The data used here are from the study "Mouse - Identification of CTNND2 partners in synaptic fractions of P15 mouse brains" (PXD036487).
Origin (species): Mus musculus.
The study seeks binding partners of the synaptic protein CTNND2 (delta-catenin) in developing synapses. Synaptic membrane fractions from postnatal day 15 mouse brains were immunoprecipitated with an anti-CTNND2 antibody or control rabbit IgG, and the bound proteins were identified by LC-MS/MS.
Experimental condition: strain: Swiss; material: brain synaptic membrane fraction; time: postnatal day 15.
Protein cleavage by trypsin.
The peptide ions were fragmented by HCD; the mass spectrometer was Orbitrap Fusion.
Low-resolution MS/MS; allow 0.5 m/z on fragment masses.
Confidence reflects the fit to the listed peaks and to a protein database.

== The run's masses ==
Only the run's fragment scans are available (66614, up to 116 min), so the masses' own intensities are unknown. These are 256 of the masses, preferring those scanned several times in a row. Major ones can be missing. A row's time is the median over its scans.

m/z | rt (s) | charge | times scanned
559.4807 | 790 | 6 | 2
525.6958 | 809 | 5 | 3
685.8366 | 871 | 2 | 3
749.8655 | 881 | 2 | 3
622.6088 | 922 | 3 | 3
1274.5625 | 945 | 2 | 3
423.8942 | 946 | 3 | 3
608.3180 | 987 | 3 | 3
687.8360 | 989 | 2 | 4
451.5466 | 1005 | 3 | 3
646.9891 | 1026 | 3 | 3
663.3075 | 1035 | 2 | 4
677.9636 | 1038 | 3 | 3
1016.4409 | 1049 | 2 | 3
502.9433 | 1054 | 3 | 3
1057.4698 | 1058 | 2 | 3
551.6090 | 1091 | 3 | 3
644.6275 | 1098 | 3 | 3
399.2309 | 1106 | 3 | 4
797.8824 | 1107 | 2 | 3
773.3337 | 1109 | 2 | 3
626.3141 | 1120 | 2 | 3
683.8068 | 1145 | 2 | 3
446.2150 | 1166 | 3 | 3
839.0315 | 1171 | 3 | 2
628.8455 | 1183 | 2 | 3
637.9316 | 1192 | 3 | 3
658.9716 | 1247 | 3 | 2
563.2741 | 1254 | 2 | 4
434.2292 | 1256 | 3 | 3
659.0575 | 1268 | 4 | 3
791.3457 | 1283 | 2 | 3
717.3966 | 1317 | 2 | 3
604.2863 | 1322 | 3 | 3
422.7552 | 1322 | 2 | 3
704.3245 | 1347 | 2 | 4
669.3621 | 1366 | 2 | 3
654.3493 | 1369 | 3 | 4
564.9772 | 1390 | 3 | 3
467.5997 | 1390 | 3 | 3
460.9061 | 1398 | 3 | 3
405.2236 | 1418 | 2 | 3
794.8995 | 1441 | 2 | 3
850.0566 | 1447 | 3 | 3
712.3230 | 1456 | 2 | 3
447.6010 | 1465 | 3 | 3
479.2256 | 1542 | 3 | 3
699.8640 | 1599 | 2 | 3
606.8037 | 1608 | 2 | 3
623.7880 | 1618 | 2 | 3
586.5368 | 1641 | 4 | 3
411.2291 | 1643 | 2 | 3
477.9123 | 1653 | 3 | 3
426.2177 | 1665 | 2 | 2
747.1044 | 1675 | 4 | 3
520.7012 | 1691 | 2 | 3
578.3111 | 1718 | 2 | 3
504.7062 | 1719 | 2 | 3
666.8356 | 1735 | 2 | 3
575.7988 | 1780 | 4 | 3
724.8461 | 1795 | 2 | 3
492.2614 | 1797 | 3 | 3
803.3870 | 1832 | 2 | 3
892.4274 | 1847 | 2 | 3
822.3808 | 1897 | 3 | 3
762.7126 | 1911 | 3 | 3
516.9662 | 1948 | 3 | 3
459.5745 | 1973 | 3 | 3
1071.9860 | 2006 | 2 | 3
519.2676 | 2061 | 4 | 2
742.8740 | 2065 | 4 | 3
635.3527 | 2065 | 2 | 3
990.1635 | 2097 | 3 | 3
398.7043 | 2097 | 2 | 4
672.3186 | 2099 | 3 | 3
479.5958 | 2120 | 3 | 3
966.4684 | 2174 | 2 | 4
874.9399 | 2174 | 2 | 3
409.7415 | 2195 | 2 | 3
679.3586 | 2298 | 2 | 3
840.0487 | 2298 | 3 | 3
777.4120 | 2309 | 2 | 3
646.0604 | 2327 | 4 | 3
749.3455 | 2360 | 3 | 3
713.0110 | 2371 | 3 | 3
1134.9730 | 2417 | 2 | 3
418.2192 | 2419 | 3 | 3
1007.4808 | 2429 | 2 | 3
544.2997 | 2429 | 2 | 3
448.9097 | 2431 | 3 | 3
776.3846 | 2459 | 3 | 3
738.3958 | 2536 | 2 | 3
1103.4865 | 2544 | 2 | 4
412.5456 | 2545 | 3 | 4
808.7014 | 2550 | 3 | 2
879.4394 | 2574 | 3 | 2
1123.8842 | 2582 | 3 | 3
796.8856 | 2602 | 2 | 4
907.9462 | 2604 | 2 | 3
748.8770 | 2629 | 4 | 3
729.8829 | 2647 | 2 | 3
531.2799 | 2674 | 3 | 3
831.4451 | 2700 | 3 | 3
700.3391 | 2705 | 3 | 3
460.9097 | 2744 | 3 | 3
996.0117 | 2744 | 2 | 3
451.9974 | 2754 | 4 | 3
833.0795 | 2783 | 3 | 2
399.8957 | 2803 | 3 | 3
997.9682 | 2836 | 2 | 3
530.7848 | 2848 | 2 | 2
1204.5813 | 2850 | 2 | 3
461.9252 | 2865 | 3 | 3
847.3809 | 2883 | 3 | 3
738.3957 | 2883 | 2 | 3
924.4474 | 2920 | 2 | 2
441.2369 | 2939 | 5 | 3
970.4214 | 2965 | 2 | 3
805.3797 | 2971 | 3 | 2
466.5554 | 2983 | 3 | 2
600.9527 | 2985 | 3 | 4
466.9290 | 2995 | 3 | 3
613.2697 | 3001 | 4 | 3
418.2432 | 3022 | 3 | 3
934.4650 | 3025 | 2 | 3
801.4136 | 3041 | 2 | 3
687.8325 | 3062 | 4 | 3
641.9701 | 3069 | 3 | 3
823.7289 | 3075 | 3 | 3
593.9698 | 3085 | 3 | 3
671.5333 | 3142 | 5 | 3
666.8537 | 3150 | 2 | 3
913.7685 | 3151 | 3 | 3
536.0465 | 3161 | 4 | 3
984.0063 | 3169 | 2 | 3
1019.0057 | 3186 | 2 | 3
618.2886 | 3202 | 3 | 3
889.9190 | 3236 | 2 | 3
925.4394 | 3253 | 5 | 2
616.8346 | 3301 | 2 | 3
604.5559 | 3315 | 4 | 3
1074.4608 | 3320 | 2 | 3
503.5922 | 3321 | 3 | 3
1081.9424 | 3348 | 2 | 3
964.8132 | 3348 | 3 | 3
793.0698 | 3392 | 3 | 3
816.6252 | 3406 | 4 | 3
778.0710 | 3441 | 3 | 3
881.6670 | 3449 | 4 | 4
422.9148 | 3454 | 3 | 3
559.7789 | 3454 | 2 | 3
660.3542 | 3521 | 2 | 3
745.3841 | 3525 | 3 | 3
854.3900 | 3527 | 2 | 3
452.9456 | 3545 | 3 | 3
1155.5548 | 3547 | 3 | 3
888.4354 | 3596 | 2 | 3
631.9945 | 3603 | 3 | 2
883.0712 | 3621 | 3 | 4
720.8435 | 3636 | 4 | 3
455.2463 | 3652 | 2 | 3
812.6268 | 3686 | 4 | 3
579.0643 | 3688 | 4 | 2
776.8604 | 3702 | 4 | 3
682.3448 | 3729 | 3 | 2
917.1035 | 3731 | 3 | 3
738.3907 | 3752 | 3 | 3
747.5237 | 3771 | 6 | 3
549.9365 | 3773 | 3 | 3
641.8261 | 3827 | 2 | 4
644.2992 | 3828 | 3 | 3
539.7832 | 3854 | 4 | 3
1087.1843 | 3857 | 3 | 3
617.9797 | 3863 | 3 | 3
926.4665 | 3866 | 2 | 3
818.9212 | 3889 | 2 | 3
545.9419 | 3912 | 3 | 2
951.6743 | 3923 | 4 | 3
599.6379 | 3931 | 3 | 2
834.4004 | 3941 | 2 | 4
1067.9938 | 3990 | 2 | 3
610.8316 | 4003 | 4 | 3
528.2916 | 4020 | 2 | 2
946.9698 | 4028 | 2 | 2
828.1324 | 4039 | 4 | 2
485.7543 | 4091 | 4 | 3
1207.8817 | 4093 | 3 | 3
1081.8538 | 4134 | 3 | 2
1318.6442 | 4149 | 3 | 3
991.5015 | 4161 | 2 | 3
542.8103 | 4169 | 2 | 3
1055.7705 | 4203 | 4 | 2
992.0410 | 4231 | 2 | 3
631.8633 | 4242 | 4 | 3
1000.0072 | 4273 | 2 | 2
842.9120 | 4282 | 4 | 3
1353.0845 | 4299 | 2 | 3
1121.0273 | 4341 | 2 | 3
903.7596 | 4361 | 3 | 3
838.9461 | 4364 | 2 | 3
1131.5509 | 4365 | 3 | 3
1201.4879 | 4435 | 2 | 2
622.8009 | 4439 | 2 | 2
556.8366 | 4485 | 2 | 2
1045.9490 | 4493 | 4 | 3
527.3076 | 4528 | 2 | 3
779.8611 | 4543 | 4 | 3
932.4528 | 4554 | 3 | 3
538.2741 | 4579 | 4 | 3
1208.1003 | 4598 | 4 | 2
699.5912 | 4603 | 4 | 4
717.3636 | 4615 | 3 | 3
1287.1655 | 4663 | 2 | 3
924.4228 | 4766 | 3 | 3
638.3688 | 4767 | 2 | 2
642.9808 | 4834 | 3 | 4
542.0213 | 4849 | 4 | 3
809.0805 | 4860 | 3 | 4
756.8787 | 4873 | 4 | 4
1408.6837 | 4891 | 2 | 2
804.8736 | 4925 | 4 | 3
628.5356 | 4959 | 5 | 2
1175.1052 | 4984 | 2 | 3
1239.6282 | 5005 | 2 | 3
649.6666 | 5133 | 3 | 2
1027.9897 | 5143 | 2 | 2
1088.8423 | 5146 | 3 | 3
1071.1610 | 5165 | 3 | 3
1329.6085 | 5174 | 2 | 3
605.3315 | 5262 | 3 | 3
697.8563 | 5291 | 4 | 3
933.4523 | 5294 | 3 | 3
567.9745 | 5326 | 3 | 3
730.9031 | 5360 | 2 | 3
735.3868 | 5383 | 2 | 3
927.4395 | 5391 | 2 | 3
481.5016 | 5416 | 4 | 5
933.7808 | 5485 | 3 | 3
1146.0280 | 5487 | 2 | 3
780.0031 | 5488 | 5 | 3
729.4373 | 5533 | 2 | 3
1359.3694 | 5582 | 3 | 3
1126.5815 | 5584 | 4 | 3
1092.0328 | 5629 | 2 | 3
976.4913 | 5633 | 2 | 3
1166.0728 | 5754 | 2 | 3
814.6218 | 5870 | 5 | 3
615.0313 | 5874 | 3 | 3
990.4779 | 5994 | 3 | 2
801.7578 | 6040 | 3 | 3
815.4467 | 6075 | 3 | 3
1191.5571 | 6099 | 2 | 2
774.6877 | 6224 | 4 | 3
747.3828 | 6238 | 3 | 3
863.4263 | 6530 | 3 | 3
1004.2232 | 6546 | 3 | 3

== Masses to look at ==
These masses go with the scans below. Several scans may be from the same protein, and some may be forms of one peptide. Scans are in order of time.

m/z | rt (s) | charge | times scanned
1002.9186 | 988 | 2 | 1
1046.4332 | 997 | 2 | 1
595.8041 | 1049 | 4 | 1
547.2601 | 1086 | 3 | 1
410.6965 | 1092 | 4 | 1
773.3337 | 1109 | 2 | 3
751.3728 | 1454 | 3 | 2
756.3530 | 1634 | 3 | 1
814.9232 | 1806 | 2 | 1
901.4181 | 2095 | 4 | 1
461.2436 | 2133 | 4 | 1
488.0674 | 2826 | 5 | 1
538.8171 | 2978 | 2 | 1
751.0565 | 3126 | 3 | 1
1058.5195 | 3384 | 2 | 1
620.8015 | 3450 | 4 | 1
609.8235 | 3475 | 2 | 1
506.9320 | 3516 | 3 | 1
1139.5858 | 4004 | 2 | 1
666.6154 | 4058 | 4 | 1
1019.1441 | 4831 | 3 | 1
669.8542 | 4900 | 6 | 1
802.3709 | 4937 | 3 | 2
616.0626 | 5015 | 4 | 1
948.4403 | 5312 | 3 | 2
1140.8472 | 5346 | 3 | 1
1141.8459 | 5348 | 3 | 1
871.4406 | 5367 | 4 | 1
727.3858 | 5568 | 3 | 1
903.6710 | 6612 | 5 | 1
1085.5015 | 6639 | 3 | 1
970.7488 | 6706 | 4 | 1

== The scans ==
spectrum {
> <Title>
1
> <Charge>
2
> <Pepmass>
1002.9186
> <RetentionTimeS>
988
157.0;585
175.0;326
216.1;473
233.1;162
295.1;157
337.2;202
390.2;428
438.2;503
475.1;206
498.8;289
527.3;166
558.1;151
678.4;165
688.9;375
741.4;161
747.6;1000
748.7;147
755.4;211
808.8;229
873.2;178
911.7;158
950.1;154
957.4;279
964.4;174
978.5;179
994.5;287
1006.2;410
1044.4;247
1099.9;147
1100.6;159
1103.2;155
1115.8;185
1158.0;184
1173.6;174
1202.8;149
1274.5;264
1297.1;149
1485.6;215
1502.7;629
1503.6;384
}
Assignment: SSSQLGGNTESSESSETCSK
ID confidence: 0.99
Alternatives: n/a
Protein: a variant or close relative of CCR4-NOT transcription complex subunit 10 (Cnot10, Q8BH15)
Explained peaks:
- 157.0: b2-H2O
- 175.0: b2
- 337.2: y3
- 390.2: b4
- 438.2: y4
- 741.4: y7
- 957.4: y9
- 1044.4: y10
- 1173.6: y11
- 1274.5: y12
- 1485.6: y15-NH3
- 1502.7: y15
- 1503.6: y15 13C

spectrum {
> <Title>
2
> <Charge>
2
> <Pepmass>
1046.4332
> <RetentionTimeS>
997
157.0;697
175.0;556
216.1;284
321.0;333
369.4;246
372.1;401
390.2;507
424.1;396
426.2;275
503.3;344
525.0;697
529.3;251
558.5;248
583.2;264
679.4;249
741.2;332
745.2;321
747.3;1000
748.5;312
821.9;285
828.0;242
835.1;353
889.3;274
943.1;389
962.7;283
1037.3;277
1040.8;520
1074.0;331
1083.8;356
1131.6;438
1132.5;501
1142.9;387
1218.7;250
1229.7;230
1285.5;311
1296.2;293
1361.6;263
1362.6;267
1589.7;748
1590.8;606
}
Assignment: SSSQLGGNTESSESSETCSSK
ID confidence: 0.99
Alternatives: n/a
Protein: CCR4-NOT transcription complex subunit 10 (Cnot10, Q8BH15)
Explained peaks:
- 157.0: b2-H2O
- 175.0: b2
- 216.1: y2-H2O
- 321.0: y3
- 372.1: b4-H2O
- 390.2: b4
- 424.1: y4
- 503.3: b5
- 525.0: y5
- 741.2: y7
- 1037.3: precursor-H2O^2
- 1131.6: y11
- 1361.6: y13
- 1362.6: y13 13C
- 1589.7: y16
- 1590.8: y16 13C

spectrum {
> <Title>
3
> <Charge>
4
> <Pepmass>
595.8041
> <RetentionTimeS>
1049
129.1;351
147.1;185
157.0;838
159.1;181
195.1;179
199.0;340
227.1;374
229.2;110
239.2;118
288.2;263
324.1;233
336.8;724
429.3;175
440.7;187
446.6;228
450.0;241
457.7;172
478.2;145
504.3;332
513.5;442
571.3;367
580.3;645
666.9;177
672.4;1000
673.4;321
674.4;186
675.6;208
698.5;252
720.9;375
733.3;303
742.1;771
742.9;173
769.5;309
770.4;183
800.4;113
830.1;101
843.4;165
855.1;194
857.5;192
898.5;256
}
Assignment: KTSNSVEKTPSPPEPEPAGTAQK
ID confidence: 0.90
Alternatives: n/a
Protein: a variant or close relative of Breast carcinoma-amplified sequence 1 homolog (Bcas1, Q80YN3)
Explained peaks:
- 129.1: y1-H2O
- 147.1: y1
- 159.1: b3^2
- 288.2: y6^2
- 336.8: y7^2
- 429.3: y4-H2O
- 450.0: y9^2
- 504.3: y5
- 571.3: b11-H2O^2
- 580.3: b11^2
- 672.4: y7
- 673.4: y7 13C
- 742.1: b14^2
- 855.1: b16^2
- 857.5: b8-NH3
- 898.5: y9

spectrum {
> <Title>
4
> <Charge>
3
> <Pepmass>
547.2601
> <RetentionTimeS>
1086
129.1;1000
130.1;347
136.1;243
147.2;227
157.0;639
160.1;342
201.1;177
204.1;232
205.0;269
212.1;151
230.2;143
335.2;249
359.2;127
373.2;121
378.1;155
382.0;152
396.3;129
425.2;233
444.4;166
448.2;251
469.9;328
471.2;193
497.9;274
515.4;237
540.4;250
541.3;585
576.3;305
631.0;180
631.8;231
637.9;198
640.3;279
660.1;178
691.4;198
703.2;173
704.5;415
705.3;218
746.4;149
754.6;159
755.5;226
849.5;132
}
Assignment: MTKEDGESADKLMGK
ID confidence: 0.99
Alternatives: n/a
Protein: Breakpoint cluster region protein (Bcr, Q6PAJ1)
Explained peaks:
- 129.1: y1-H2O
- 147.2: y1
- 204.1: y2
- 335.2: y3
- 382.0: y7^2
- 396.3: b7^2
- 425.2: y8^2
- 448.2: y4
- 469.9: y13^3
- 541.3: precursor-H2O^3
- 576.3: y5
- 640.3: y12^2
- 691.4: y6
- 704.5: y13^2
- 849.5: y8

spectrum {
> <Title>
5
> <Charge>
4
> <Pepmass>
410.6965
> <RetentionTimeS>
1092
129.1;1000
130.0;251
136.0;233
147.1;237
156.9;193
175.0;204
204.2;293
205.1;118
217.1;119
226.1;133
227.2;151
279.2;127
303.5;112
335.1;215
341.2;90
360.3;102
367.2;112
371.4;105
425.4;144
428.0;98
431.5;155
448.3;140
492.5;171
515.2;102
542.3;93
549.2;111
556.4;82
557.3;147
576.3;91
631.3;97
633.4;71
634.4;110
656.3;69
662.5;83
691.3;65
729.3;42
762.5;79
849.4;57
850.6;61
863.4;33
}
Same neutral mass as scan 4, at another charge and at about the same time. Recurring here: scan 4's y1, y2, y3, y4, y5, y6, y8 and y8^2.
Assignment: MTKEDGESADKLMGK
ID confidence: 0.99
Alternatives: n/a
Protein: Breakpoint cluster region protein (Bcr, Q6PAJ1)
Explained peaks:
- 129.1: y1-H2O
- 147.1: y1
- 204.2: y2
- 335.1: y3
- 425.4: y8^2
- 448.3: y4
- 576.3: y5
- 691.3: y6
- 762.5: y7
- 849.4: y8

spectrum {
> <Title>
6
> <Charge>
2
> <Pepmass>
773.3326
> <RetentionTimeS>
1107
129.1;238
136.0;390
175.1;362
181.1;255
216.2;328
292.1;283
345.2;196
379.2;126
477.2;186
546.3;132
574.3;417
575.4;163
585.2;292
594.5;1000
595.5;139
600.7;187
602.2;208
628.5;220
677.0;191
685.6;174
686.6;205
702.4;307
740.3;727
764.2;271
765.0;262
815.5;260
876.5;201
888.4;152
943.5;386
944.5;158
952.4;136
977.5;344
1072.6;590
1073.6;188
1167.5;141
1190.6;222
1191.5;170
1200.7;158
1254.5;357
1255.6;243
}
Assignment: YQSSQGDM[Oxidation]GVSQSR
ID confidence: 0.90
Alternatives: n/a
Protein: Protein TANC2 (Tanc2, A2A690)
Explained peaks:
- 175.1: y1
- 292.1: b2
- 379.2: b3
- 477.2: y4
- 594.5: b5
- 595.5: b5 13C
- 764.2: precursor-H2O^2
- 952.4: y9
- 1167.5: y11
- 1254.5: y12
- 1255.6: y12 13C

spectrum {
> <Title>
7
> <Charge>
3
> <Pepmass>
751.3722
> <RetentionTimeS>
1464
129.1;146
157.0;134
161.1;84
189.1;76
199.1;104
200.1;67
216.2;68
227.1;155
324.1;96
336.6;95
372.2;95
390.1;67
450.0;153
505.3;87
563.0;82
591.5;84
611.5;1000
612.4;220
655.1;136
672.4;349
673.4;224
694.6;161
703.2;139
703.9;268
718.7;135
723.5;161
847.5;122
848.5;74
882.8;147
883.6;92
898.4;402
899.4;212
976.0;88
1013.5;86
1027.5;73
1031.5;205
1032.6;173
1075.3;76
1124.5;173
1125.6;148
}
Against scan 3, the neutral mass is about 128.09 Da lighter. The peaks in common include scan 3's y7, y9 and y9^2.
Assignment: TSNSVEKTPSPPEPEPAGTAQK
ID confidence: 0.99
Alternatives: n/a
Protein: Breast carcinoma-amplified sequence 1 homolog (Bcas1, Q80YN3)
Explained peaks:
- 129.1: y1-H2O
- 161.1: a2
- 189.1: b2
- 372.2: b4-H2O
- 390.1: b4
- 450.0: y9^2
- 563.0: y11^2
- 611.5: y12^2
- 655.1: y13^2
- 672.4: y7
- 703.2: y14^2
- 847.5: b8
- 848.5: b8 13C
- 882.8: y17^2
- 898.4: y9
- 899.4: y9 13C
- 976.0: y19^2
- 1013.5: b10-H2O
- 1027.5: y10
- 1031.5: b10
- 1124.5: y11
- 1125.6: y11 13C

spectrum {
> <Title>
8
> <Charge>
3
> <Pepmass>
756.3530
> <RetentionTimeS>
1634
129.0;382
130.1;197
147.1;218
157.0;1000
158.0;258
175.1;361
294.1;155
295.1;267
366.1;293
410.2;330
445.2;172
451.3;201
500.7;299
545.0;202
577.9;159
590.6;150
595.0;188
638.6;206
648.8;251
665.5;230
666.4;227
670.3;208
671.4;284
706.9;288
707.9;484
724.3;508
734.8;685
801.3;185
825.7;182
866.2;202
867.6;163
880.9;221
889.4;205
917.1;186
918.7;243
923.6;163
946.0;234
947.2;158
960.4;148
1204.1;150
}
Assignment: no peptide assigned

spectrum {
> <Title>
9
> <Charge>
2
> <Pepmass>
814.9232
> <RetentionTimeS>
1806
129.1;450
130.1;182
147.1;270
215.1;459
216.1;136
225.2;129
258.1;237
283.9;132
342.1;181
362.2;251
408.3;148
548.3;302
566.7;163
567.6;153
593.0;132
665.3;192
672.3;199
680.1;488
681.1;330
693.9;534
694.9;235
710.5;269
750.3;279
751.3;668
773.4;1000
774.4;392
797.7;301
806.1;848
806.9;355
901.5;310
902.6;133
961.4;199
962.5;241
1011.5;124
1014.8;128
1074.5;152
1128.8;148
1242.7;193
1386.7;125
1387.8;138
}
Assignment: ELGSGGNLKPWQSQK
ID confidence: 0.99
Alternatives: n/a
Protein: Protein TANC2 (Tanc2, A2A690)
Explained peaks:
- 129.1: y1-H2O
- 147.1: y1
- 215.1: a2
- 225.2: b2-H2O
- 258.1: y2-NH3
- 362.2: y3
- 665.3: y12^2
- 693.9: y13^2
- 710.5: b8-H2O
- 750.3: y14^2
- 773.4: y6
- 774.4: y6 13C
- 806.1: precursor-H2O^2
- 806.9: precursor-NH3^2
- 901.5: y7
- 902.6: y7 13C
- 1128.8: y9
- 1242.7: y11
- 1386.7: y13

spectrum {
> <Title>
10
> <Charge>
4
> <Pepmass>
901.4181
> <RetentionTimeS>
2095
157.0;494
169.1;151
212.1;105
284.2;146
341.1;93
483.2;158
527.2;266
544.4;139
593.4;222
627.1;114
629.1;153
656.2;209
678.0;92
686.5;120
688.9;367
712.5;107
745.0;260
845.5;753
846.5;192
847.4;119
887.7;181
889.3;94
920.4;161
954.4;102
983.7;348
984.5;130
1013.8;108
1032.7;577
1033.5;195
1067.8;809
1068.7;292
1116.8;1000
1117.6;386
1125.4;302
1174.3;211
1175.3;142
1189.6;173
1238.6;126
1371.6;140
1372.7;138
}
Assignment: ASAPRPPPAPADGADPAPVEESEARPDGEGS[Phospho]PSKGR
ID confidence: 0.85
Alternatives: n/a
Protein: Breakpoint cluster region protein (Bcr, Q6PAJ1)
Explained peaks:
- 157.0: y1-H2O
- 212.1: b3-H2O
- 483.2: b5
- 527.2: y5-NH3
- 544.4: y5
- 593.4: b13^2
- 629.1: b14^2
- 686.5: b15^2
- 688.9: y19^3
- 712.5: y20^3
- 745.0: y21^3
- 845.5: b9
- 846.5: b9 13C
- 887.7: y27-H3PO4^3 or y26^3
- 920.4: y27^3
- 954.4: y9
- 983.7: y18^2 or y19-H3PO4^2
- 1013.8: b11
- 1032.7: y19^2
- 1067.8: y20^2 or y21-H3PO4^2
- 1116.8: y21^2
- 1125.4: y33^3
- 1174.3: y22^2
- 1371.6: b15
- 1372.7: b15 13C

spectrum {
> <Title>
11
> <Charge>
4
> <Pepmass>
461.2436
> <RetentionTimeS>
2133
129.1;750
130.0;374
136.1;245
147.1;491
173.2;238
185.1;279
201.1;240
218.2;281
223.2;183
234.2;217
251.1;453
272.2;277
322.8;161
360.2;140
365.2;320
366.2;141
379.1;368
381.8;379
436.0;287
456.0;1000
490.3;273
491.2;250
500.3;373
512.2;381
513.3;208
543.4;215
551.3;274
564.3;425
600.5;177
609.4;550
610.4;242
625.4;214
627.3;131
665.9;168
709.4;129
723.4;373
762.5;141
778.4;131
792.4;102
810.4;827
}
Assignment: LHNKETEEVHLFFAK
ID confidence: 0.99
Alternatives: n/a
Protein: Rho guanine nucleotide exchange factor 9 (Arhgef9, Q3UTH8)
Explained peaks:
- 129.1: y1-H2O
- 147.1: y1
- 218.2: y2
- 223.2: a2
- 251.1: b2
- 365.2: y3 or b3
- 381.8: y6^2
- 512.2: y4
- 551.3: y9-H2O^2
- 609.4: b10^2
- 625.4: y5
- 665.9: b11^2
- 723.4: b6
- 762.5: y6

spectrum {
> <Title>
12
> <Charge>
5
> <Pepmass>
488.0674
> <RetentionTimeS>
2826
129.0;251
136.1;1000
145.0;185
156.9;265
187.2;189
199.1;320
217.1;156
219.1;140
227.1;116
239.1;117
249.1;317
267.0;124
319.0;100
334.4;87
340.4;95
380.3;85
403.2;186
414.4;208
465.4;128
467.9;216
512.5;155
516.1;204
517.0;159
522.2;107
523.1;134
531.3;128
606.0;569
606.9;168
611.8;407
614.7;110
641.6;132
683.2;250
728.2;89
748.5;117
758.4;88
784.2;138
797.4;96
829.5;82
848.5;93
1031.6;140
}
Assignment: YIITLHELLAHTPHEHVERK
ID confidence: 0.99
Alternatives: n/a
Protein: Ras-specific guanine nucleotide-releasing factor 2 (Rasgrf2, P70392)
Explained peaks:
- 129.0: y1-H2O
- 136.1: immonium Y
- 249.1: a2
- 467.9: y7^2
- 523.1: y13^3
- 531.3: y4
- 611.8: y15^3
- 683.2: y17^3
- 784.2: y13^2
- 797.4: y6
- 848.5: y14^2
- 1031.6: y8

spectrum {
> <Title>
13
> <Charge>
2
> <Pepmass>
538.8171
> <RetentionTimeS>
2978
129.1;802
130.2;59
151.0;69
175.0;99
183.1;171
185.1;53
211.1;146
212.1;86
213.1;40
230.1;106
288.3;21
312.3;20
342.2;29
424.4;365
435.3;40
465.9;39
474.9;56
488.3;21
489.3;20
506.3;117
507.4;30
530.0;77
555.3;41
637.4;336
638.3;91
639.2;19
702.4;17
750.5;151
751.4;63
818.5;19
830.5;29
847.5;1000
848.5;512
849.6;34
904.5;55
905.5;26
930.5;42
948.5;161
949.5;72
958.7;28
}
Assignment: KTPLMAFLR
ID confidence: 0.99
Alternatives: n/a
Protein: Breast carcinoma-amplified sequence 1 homolog (Bcas1, Q80YN3)
Explained peaks:
- 175.0: y1
- 230.1: b2
- 288.3: y2
- 424.4: y7^2
- 435.3: y3
- 465.9: y8-H2O^2
- 474.9: y8^2
- 488.3: y4-H2O
- 506.3: y4
- 507.4: y4 13C
- 530.0: precursor-H2O^2
- 637.4: y5
- 638.3: y5 13C
- 750.5: y6
- 751.4: y6 13C
- 830.5: y7-NH3
- 847.5: y7
- 848.5: y7 13C
- 930.5: y8-H2O
- 948.5: y8
- 949.5: y8 13C

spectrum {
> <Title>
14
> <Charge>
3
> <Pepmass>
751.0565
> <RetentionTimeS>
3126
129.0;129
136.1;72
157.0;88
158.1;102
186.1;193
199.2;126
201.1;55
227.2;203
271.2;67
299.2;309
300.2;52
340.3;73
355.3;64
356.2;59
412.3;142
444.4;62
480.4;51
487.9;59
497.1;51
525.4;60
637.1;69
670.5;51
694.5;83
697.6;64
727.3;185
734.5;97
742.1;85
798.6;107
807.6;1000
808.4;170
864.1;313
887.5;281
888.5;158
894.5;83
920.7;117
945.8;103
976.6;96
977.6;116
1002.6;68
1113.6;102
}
Assignment: NALLLLPEEQQDPKQENGSK
ID confidence: 0.90
Alternatives: n/a
Protein: CCR4-NOT transcription complex subunit 10 (Cnot10, Q8BH15)
Explained peaks:
- 129.0: y1-H2O
- 158.1: a2
- 186.1: b2
- 271.2: a3
- 299.2: b3
- 412.3: b4
- 444.4: y8^2
- 525.4: b5
- 694.5: y12^2
- 807.6: y14^2
- 864.1: y15^2
- 887.5: y8
- 888.5: y8 13C
- 920.7: y16^2
- 976.6: b9-NH3
- 1002.6: y9
- 1113.6: y10-NH3

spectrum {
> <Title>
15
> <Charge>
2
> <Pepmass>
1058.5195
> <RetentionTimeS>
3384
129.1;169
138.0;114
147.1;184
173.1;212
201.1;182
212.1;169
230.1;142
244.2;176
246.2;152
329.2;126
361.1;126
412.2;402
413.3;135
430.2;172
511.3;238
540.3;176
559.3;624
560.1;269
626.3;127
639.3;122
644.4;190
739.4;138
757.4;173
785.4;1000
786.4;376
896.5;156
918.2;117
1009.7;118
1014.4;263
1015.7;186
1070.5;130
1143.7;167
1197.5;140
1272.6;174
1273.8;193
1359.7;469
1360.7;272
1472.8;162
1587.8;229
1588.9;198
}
Assignment: SLQTVDLSEETQPEPTDVK
ID confidence: 0.99
Alternatives: n/a
Protein: Breast carcinoma-amplified sequence 1 homolog (Bcas1, Q80YN3)
Explained peaks:
- 129.1: y1-H2O
- 147.1: y1
- 173.1: a2
- 201.1: b2
- 246.2: y2
- 329.2: b3
- 361.1: y3
- 412.2: b4-H2O
- 413.3: b4-H2O 13C
- 430.2: b4
- 511.3: b5-H2O
- 559.3: y5
- 560.1: y5 13C
- 626.3: b6-H2O
- 644.4: b6
- 739.4: b7-H2O
- 757.4: b7
- 785.4: y7
- 786.4: y7 13C
- 896.5: y8-NH3
- 1014.4: y9
- 1143.7: y10
- 1272.6: y11
- 1359.7: y12
- 1360.7: y12 13C
- 1472.8: y13
- 1587.8: y14
- 1588.9: y14 13C

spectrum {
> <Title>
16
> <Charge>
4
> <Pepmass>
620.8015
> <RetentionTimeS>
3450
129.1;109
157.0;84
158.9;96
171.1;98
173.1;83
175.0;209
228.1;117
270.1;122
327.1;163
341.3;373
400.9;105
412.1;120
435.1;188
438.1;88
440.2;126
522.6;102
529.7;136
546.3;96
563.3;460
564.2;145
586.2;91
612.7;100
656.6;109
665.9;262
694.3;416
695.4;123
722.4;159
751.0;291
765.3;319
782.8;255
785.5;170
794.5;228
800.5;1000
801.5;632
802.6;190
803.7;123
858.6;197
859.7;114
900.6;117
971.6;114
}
Assignment: VNDKEVSDRISSLGSQAMQMER
ID confidence: 0.99
Alternatives: n/a
Protein: Breakpoint cluster region protein (Bcr, Q6PAJ1)
Explained peaks:
- 157.0: y1-H2O
- 175.0: y1
- 435.1: y3
- 440.2: b4-NH3
- 563.3: y4
- 564.2: y4 13C
- 586.2: b5
- 665.9: b12^2
- 694.3: y5
- 695.4: y5 13C
- 722.4: b13^2
- 751.0: b14^2
- 765.3: y6
- 785.5: b15-H2O^2
- 794.5: b15^2 or y21^3
- 858.6: b16^2

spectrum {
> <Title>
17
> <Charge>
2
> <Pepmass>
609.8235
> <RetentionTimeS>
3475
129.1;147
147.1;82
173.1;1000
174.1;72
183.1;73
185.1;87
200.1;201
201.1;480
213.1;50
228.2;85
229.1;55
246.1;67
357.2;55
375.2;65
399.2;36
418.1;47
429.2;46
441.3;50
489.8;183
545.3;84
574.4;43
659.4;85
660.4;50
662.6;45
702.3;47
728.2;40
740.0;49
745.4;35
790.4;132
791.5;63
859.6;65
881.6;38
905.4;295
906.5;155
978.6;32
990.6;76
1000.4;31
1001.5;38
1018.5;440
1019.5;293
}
Assignment: TVIDMNGIEVK
ID confidence: 0.99
Alternatives: n/a
Protein: Breakpoint cluster region protein (Bcr, Q6PAJ1)
Explained peaks:
- 129.1: y1-H2O
- 147.1: y1
- 173.1: a2
- 183.1: b2-H2O
- 201.1: b2
- 228.2: y2-H2O
- 246.1: y2
- 357.2: y3-H2O
- 375.2: y3
- 429.2: b4
- 545.3: y5
- 659.4: y6
- 790.4: y7
- 791.5: y7 13C
- 905.4: y8
- 906.5: y8 13C
- 1000.4: y9-H2O
- 1001.5: y9-NH3
- 1018.5: y9
- 1019.5: y9 13C

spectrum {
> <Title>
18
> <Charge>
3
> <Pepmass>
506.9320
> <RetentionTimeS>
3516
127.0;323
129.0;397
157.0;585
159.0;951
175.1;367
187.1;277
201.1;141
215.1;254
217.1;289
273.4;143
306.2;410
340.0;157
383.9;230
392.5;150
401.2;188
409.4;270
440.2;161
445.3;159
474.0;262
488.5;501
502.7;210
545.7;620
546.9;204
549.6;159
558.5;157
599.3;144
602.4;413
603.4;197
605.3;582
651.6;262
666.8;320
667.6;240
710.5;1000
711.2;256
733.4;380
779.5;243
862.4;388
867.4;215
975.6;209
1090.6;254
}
Assignment: VSELDLEKGLEMR
ID confidence: 0.99
Alternatives: n/a
Protein: Breakpoint cluster region protein (Bcr, Q6PAJ1)
Explained peaks:
- 157.0: y1-H2O
- 175.1: y1
- 187.1: b2
- 215.1: b4^2
- 306.2: y2
- 401.2: a4
- 474.0: y12^3
- 488.5: y8^2
- 545.7: y9^2
- 602.4: y10^2
- 605.3: y5
- 666.8: y11^2
- 710.5: y12^2
- 733.4: y6
- 862.4: y7
- 975.6: y8
- 1090.6: y9

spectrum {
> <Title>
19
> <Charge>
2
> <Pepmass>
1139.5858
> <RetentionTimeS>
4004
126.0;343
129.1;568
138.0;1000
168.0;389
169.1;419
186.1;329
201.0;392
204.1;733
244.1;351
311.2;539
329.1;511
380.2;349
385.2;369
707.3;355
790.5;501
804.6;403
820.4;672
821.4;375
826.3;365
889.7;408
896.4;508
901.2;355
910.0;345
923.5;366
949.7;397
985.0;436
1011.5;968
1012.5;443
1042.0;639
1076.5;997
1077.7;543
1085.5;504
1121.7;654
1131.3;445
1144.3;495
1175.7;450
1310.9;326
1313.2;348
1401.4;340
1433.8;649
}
Assignment: VTQLDSTVEEVSLQDINMKK as its M+1 isotope
ID confidence: 0.90
Alternatives: n/a
Protein: Actin-binding protein WASF3 (Wasf3, Q8VHI6)
Explained peaks:
- 129.1: y1-H2O
- 201.0: b2
- 311.2: b3-H2O
- 329.1: b3
- 826.3: b8-H2O
- 1076.5: y9
- 1175.7: y10
- 1433.8: y12

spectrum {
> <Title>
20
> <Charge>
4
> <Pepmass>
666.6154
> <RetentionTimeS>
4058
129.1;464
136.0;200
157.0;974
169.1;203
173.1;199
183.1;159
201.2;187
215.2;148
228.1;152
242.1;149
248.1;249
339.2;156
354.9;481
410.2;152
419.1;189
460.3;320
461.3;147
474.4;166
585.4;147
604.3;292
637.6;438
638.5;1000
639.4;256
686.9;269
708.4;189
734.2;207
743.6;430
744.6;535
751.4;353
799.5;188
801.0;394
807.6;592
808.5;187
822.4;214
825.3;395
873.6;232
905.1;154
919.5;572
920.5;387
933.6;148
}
Assignment: KTVFQPVHPIQPIQMPAFTTVQR
ID confidence: 0.90
Alternatives: n/a
Protein: CCR4-NOT transcription complex subunit 10 (Cnot10, Q8BH15)
Explained peaks:
- 157.0: y1-H2O
- 604.3: y5 or b5
- 638.5: b11^2
- 686.9: b12^2
- 743.6: b13^2
- 751.4: y6
- 807.6: b14^2
- 822.4: y7
- 919.5: y8
- 920.5: y8 13C

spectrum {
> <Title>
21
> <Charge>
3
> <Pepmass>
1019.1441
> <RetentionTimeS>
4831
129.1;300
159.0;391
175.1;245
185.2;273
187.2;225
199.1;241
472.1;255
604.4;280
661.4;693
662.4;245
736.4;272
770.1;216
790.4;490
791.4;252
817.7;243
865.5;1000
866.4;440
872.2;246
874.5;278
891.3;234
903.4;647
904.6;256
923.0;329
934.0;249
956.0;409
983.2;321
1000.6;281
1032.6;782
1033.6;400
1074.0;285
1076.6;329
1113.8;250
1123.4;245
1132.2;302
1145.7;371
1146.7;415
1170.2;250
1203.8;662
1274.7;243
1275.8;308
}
Assignment: VYRDTTEPNWNEEFEIELEGSQTLR
ID confidence: 0.99
Alternatives: n/a
Protein: Breakpoint cluster region protein (Bcr, Q6PAJ1)
Explained peaks:
- 159.0: immonium W
- 175.1: y1
- 604.4: y5
- 661.4: y6
- 662.4: y6 13C
- 736.4: b6
- 790.4: y7
- 791.4: y7 13C
- 817.7: b13^2
- 865.5: b7
- 866.4: b7 13C
- 891.3: b14^2
- 903.4: y8
- 904.6: y8 13C
- 956.0: b15^2
- 1032.6: y9
- 1033.6: y9 13C
- 1076.6: b9
- 1145.7: y10
- 1274.7: y11

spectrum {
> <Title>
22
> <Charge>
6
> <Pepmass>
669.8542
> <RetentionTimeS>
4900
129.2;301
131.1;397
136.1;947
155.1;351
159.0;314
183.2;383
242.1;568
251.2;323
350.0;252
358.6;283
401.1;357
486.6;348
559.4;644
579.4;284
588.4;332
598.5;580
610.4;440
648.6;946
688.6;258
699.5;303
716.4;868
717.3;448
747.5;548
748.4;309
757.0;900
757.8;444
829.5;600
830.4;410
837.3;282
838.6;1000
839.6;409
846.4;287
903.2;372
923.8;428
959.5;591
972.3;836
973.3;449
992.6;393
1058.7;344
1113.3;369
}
Assignment: LQTVHHIPLTINKEDDESPGLYGFLHVIVHSATGFK as its M+1 isotope
ID confidence: 0.90
Alternatives: n/a
Protein: Breakpoint cluster region protein (Bcr, Q6PAJ1)
Explained peaks:
- 129.2: y1-H2O
- 136.1: immonium Y
- 242.1: b2
- 350.0: b6-H2O^2
- 358.6: b6^2
- 579.4: b5
- 598.5: y11^2
- 610.4: y6
- 648.6: y18^3
- 716.4: b6
- 717.3: b6 13C
- 747.5: y7
- 748.4: y7 13C
- 757.0: y14^2
- 829.5: b7
- 830.4: b7 13C
- 838.6: y15^2
- 846.4: y8
- 959.5: y9
- 972.3: y18^2
- 992.6: b17^2 or y27^3
- 1058.7: y10
- 1113.3: b20^2

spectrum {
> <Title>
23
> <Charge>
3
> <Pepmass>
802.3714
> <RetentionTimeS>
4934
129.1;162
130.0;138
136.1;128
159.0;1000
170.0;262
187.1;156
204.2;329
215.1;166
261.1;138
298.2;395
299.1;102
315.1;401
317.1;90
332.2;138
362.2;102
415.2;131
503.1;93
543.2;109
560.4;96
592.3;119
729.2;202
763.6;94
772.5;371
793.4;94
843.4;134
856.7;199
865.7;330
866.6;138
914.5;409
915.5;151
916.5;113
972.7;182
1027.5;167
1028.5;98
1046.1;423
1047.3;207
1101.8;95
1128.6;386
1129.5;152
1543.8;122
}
Assignment: WQFDVWSNDVTLANHMEAGGK
ID confidence: 0.99
Alternatives: n/a
Protein: Adenylate cyclase type 5 (Adcy5, P84309)
Explained peaks:
- 129.1: y1-H2O
- 159.0: immonium W
- 187.1: y2-NH3
- 204.2: y2
- 261.1: y3
- 298.2: b2-NH3
- 315.1: b2
- 332.2: y4
- 592.3: y6
- 729.2: y7 or y14^2
- 763.6: y15-H2O^2
- 772.5: y15^2
- 843.4: y8
- 865.7: y16^2
- 914.5: y9
- 915.5: y9 13C
- 972.7: y18^2
- 1027.5: y10
- 1028.5: y10 13C
- 1046.1: y19^2
- 1101.8: b19^2
- 1128.6: y11
- 1129.5: y11 13C
- 1543.8: y15

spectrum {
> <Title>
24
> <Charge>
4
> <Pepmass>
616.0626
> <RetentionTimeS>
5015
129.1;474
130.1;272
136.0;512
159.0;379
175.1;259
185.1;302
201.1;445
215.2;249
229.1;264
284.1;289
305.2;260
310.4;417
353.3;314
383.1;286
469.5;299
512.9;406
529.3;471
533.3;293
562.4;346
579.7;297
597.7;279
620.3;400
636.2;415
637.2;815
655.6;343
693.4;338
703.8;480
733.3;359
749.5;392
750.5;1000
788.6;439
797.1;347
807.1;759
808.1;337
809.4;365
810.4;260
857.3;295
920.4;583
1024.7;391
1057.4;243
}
Assignment: QGHWQIVDLLLTHGADVNMADK
ID confidence: 0.90
Alternatives: n/a
Protein: Protein TANC2 (Tanc2, A2A690)
Explained peaks:
- 129.1: y1-H2O
- 159.0: immonium W
- 305.2: b3-H2O
- 529.3: y10^2
- 579.7: y11^2
- 636.2: y12^2
- 637.2: b5
- 749.5: y14^2
- 807.1: y15^2
- 920.4: y9
- 1057.4: y10

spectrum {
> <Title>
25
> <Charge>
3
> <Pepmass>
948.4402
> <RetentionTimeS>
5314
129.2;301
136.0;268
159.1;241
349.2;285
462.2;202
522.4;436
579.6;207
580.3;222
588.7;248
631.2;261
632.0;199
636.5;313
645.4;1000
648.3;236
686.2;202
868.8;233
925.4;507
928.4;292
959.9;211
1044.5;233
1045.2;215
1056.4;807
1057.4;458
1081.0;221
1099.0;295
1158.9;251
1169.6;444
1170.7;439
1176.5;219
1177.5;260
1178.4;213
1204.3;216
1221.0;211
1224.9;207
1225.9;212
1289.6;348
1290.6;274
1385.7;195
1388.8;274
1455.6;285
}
Assignment: TSQHFNEMSNLVASQIMNYADISSR
ID confidence: 0.90
Alternatives: n/a
Protein: Ras-specific guanine nucleotide-releasing factor 2 (Rasgrf2, P70392)
Explained peaks:
- 136.0: immonium Y
- 159.1: b3^2
- 349.2: y3
- 462.2: y4
- 588.7: b10^2
- 645.4: b11^2
- 648.3: y6
- 925.4: y8
- 959.9: b17^2
- 1056.4: y9
- 1057.4: y9 13C
- 1169.6: y10
- 1176.5: b10
- 1289.6: b11
- 1290.6: b11 13C
- 1388.8: b12
- 1455.6: y13

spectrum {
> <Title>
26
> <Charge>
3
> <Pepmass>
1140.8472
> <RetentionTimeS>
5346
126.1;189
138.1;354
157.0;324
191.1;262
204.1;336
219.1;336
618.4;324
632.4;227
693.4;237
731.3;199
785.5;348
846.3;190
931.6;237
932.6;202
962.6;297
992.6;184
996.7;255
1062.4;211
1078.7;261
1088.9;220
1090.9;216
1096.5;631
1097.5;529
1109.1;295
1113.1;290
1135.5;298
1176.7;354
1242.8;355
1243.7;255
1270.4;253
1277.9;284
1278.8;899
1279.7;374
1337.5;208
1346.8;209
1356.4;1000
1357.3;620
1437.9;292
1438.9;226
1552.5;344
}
Assignment: AFVDNYGVAM[Oxidation]E[Dehydrated]TAEKCCQANAQFAEISENLR
ID confidence: 0.25
Alternatives: AFVDNYGVAM[Oxidation]ET[Dehydrated]AEKCCQANAQFAEISENLR, probability 0.10; AFVDNYGVAM[Oxidation]ETAE[Dehydrated]KCCQANAQFAEISENLR, probability 0.05
The doubt is over which residue is modified.
Protein: Breakpoint cluster region protein (Bcr, Q6PAJ1), if the peptide is right
Explained peaks, assuming the first:
- 191.1: a2
- 219.1: b2
- 618.4: y5
- 693.4: b6-NH3
- 731.3: y6
- 931.6: y8
- 1078.7: y9
- 1242.8: y22^2
- 1277.9: y11 or y23^2
- 1356.4: y25^2
- 1437.9: y26^2
- 1552.5: y28^2

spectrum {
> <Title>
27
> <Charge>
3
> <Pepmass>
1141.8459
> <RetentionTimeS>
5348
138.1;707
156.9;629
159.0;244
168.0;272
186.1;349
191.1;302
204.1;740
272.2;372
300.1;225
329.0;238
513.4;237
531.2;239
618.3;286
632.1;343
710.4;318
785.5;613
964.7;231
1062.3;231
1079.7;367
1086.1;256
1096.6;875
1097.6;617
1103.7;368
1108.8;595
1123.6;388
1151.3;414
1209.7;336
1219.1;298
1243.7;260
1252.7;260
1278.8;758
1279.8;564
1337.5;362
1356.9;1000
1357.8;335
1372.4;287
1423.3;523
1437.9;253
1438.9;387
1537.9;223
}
Assignment: AFVDNYGVAMETAEKCCQANAQ[Deamidated]FAEISENLR
ID confidence: 0.20
Alternatives: AFVDNYGVAMETAEKCCQANAQFAEISENLR[Deamidated], probability 0.15
The doubt is over which residue is modified.
Protein: Breakpoint cluster region protein (Bcr, Q6PAJ1), if the peptide is right
Explained peaks, assuming the first:
- 191.1: a2
- 300.1: b3-H2O
- 513.4: y4-H2O
- 531.2: y4
- 618.3: y5
- 710.4: b6
- 1108.8: b21^2
- 1278.8: y11

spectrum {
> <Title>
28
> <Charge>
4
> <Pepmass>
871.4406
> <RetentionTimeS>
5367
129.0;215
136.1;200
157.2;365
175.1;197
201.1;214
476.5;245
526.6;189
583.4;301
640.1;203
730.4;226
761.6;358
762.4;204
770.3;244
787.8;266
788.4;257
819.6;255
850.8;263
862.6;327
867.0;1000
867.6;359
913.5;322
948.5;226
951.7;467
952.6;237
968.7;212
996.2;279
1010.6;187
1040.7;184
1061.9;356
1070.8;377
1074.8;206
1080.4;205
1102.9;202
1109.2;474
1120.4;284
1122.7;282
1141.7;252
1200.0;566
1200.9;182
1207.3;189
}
Assignment: unidentified

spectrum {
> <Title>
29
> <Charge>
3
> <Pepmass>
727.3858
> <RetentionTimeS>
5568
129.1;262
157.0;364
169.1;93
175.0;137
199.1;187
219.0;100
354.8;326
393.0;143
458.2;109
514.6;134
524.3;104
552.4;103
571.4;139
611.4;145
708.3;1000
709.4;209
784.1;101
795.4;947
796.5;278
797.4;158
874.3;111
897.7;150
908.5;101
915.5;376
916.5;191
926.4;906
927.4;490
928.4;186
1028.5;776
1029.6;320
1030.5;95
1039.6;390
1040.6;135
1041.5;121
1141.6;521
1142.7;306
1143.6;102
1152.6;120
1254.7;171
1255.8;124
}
Assignment: KLSEQESLLLLMSPSMAFR
ID confidence: 0.99
Alternatives: n/a
Protein: Breakpoint cluster region protein (Bcr, Q6PAJ1)
Explained peaks:
- 157.0: y1-H2O
- 175.0: y1
- 354.8: y6^2
- 458.2: b4 or b8^2
- 514.6: b9^2
- 524.3: y4
- 571.4: b10^2
- 611.4: y5
- 708.3: y6
- 709.4: y6 13C
- 795.4: y7
- 796.5: y7 13C
- 915.5: b8
- 916.5: b8 13C
- 926.4: y8
- 927.4: y8 13C
- 1028.5: b9
- 1029.6: b9 13C
- 1039.6: y9
- 1040.6: y9 13C
- 1141.6: b10
- 1142.7: b10 13C
- 1152.6: y10
- 1254.7: b11
- 1255.8: b11 13C

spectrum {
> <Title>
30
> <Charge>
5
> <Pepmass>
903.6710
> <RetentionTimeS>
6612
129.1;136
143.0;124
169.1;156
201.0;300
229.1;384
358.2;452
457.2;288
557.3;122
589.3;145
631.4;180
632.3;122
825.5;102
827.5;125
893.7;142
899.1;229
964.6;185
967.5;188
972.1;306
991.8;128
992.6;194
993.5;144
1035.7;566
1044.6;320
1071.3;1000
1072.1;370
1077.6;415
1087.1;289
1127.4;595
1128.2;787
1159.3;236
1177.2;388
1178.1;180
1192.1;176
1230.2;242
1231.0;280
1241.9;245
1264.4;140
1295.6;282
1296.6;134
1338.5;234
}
Assignment: AAATTSQPVLTSQQIETIFFKVPELYEIHKEFYDGLFPR
ID confidence: 0.90
Alternatives: n/a
Protein: Breakpoint cluster region protein (Bcr, Q6PAJ1)
Explained peaks:
- 143.0: b2
- 589.3: y5
- 631.4: b7
- 827.5: b9
- 1044.6: y25^3
- 1087.1: y26^3
- 1230.2: b23^2 or y30^3
- 1264.4: y20^2
- 1295.6: y32^3

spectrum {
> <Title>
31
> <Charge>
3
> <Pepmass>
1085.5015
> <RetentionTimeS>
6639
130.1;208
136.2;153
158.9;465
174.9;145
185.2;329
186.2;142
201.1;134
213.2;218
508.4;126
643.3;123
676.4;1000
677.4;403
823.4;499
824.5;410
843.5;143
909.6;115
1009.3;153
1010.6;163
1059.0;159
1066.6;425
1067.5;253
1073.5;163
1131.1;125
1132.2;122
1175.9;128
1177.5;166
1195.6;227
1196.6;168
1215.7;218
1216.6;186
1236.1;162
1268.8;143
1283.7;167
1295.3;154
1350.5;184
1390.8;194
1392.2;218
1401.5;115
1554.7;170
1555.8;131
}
Assignment: VLDASNKDWWWGQIDDEEGWFPASFVR as its M+1 isotope
ID confidence: 0.55
Alternatives: VLDASNKDWWWGQ[Deamidated]IDDEEGWFPASFVR, probability 0.30
Either deamidation, or the instrument picked a heavier isotope.
Protein: Rho guanine nucleotide exchange factor 9 (Arhgef9, Q3UTH8)
Explained peaks, assuming the first:
- 158.9: immonium W
- 185.2: a2
- 213.2: b2
- 508.4: y4
- 676.4: y6
- 677.4: y6 13C
- 823.4: y7
- 843.5: b8
- 1066.6: y9
- 1067.5: y9 13C
- 1177.5: y10-H2O
- 1195.6: y10
- 1196.6: y10 13C
- 1215.7: b10
- 1216.6: b10 13C
- 1554.7: y13
- 1555.8: y13 13C

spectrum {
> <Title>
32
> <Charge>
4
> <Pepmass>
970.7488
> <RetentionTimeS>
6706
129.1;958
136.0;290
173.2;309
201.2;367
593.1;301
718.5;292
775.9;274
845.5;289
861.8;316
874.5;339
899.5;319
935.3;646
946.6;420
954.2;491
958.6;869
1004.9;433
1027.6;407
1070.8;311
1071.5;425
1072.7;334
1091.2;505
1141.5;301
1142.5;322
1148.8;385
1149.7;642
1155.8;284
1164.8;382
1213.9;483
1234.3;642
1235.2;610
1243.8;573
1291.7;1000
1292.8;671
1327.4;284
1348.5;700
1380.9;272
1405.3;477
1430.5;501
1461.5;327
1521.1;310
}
Assignment: KIPDEDFIILIDGLNEAEFHKPDYGDTIVSFLSK as its M+1 isotope
ID confidence: 0.90
Alternatives: n/a
Protein: Protein TANC2 (Tanc2, A2A690)
Explained peaks:
- 129.1: y1-H2O
- 136.0: immonium Y
- 593.1: b10^2
- 845.5: b7
- 861.8: y23^3
- 899.5: y24^3
- 958.6: b8
- 1027.6: y18^2
- 1071.5: b9
- 1148.8: y20^2
- 1155.8: b20^2
- 1234.3: y22^2
- 1291.7: y23^2
- 1348.5: y24^2
- 1461.5: y26^2

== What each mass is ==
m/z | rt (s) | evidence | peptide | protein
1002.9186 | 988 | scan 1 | SSSQLGGNTESSESSETCSK | a variant or close relative of Cnot10
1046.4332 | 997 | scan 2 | SSSQLGGNTESSESSETCSSK | Cnot10
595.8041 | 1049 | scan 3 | KTSNSVEKTPSPPEPEPAGTAQK | a variant or close relative of Bcas1
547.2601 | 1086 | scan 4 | MTKEDGESADKLMGK | Bcr
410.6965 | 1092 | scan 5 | MTKEDGESADKLMGK | Bcr
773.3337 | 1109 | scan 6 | YQSSQGDM[Oxidation]GVSQSR | Tanc2
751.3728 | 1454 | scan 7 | TSNSVEKTPSPPEPEPAGTAQK | Bcas1
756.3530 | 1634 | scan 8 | unknown | -
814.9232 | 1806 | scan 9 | ELGSGGNLKPWQSQK | Tanc2
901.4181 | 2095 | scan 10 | ASAPRPPPAPADGADPAPVEESEARPDGEGS[Phospho]PSKGR | Bcr
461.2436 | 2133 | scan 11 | LHNKETEEVHLFFAK | Arhgef9
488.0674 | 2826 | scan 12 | YIITLHELLAHTPHEHVERK | Rasgrf2
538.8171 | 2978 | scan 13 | KTPLMAFLR | Bcas1
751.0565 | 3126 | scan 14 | NALLLLPEEQQDPKQENGSK | Cnot10
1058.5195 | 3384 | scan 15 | SLQTVDLSEETQPEPTDVK | Bcas1
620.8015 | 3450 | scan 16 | VNDKEVSDRISSLGSQAMQMER | Bcr
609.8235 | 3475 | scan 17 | TVIDMNGIEVK | Bcr
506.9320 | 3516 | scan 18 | VSELDLEKGLEMR | Bcr
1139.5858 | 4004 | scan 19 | VTQLDSTVEEVSLQDINMKK as its M+1 isotope | Wasf3
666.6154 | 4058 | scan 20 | KTVFQPVHPIQPIQMPAFTTVQR | Cnot10
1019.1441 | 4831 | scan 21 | VYRDTTEPNWNEEFEIELEGSQTLR | Bcr
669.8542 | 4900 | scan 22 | LQTVHHIPLTINKEDDESPGLYGFLHVIVHSATGFK as its M+1 isotope | Bcr
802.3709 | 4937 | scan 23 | WQFDVWSNDVTLANHMEAGGK | Adcy5
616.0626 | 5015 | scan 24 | QGHWQIVDLLLTHGADVNMADK | Tanc2
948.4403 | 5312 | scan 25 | TSQHFNEMSNLVASQIMNYADISSR | Rasgrf2
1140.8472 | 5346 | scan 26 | AFVDNYGVAM[Oxidation]E[Dehydrated]TAEKCCQANAQFAEISENLR (only a guess) | Bcr, if the peptide is right
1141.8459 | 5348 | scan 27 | AFVDNYGVAMETAEKCCQANAQ[Deamidated]FAEISENLR (only a guess) | Bcr, if the peptide is right
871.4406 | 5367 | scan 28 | unknown | -
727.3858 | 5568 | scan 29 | KLSEQESLLLLMSPSMAFR | Bcr
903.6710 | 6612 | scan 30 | AAATTSQPVLTSQQIETIFFKVPELYEIHKEFYDGLFPR | Bcr
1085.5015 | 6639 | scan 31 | VLDASNKDWWWGQIDDEEGWFPASFVR as its M+1 isotope (uncertain) | Arhgef9
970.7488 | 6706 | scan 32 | KIPDEDFIILIDGLNEAEFHKPDYGDTIVSFLSK as its M+1 isotope | Tanc2

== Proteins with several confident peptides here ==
- Scans 1, 2, 14 and 20: 4 peptides of CCR4-NOT transcription complex subunit 10 (Cnot10, Q8BH15) or of its close relatives.
- Scans 3, 7, 13 and 15: 4 peptides of Breast carcinoma-amplified sequence 1 homolog (Bcas1, Q80YN3) or of its close relatives.
- Scans 4, 5, 10, 16, 17, 18, 21, 22, 29 and 30: 9 peptides of Breakpoint cluster region protein (Bcr, Q6PAJ1). These scans cover residues 92-127, 192-213, 486-498, 528-566, 816-834, 888-923, 948-972, 985-999 and 1017-1027 of its 1270 residues. Scans 26 and 27 may belong here too.
- Scans 6, 9, 24 and 32: 4 peptides of Protein TANC2 (Tanc2, A2A690). These scans cover residues 204-218, 531-564, 1077-1098 and 1648-1661 of its 1994 residues.
- Scans 11 and 31: 2 peptides of Rho guanine nucleotide exchange factor 9 (Arhgef9, Q3UTH8). These scans cover residues 37-63 and 394-408 of its 516 residues.
- Scans 12 and 25: 2 peptides of Ras-specific guanine nucleotide-releasing factor 2 (Rasgrf2, P70392). These scans cover residues 391-410 and 998-1022 of its 1189 residues.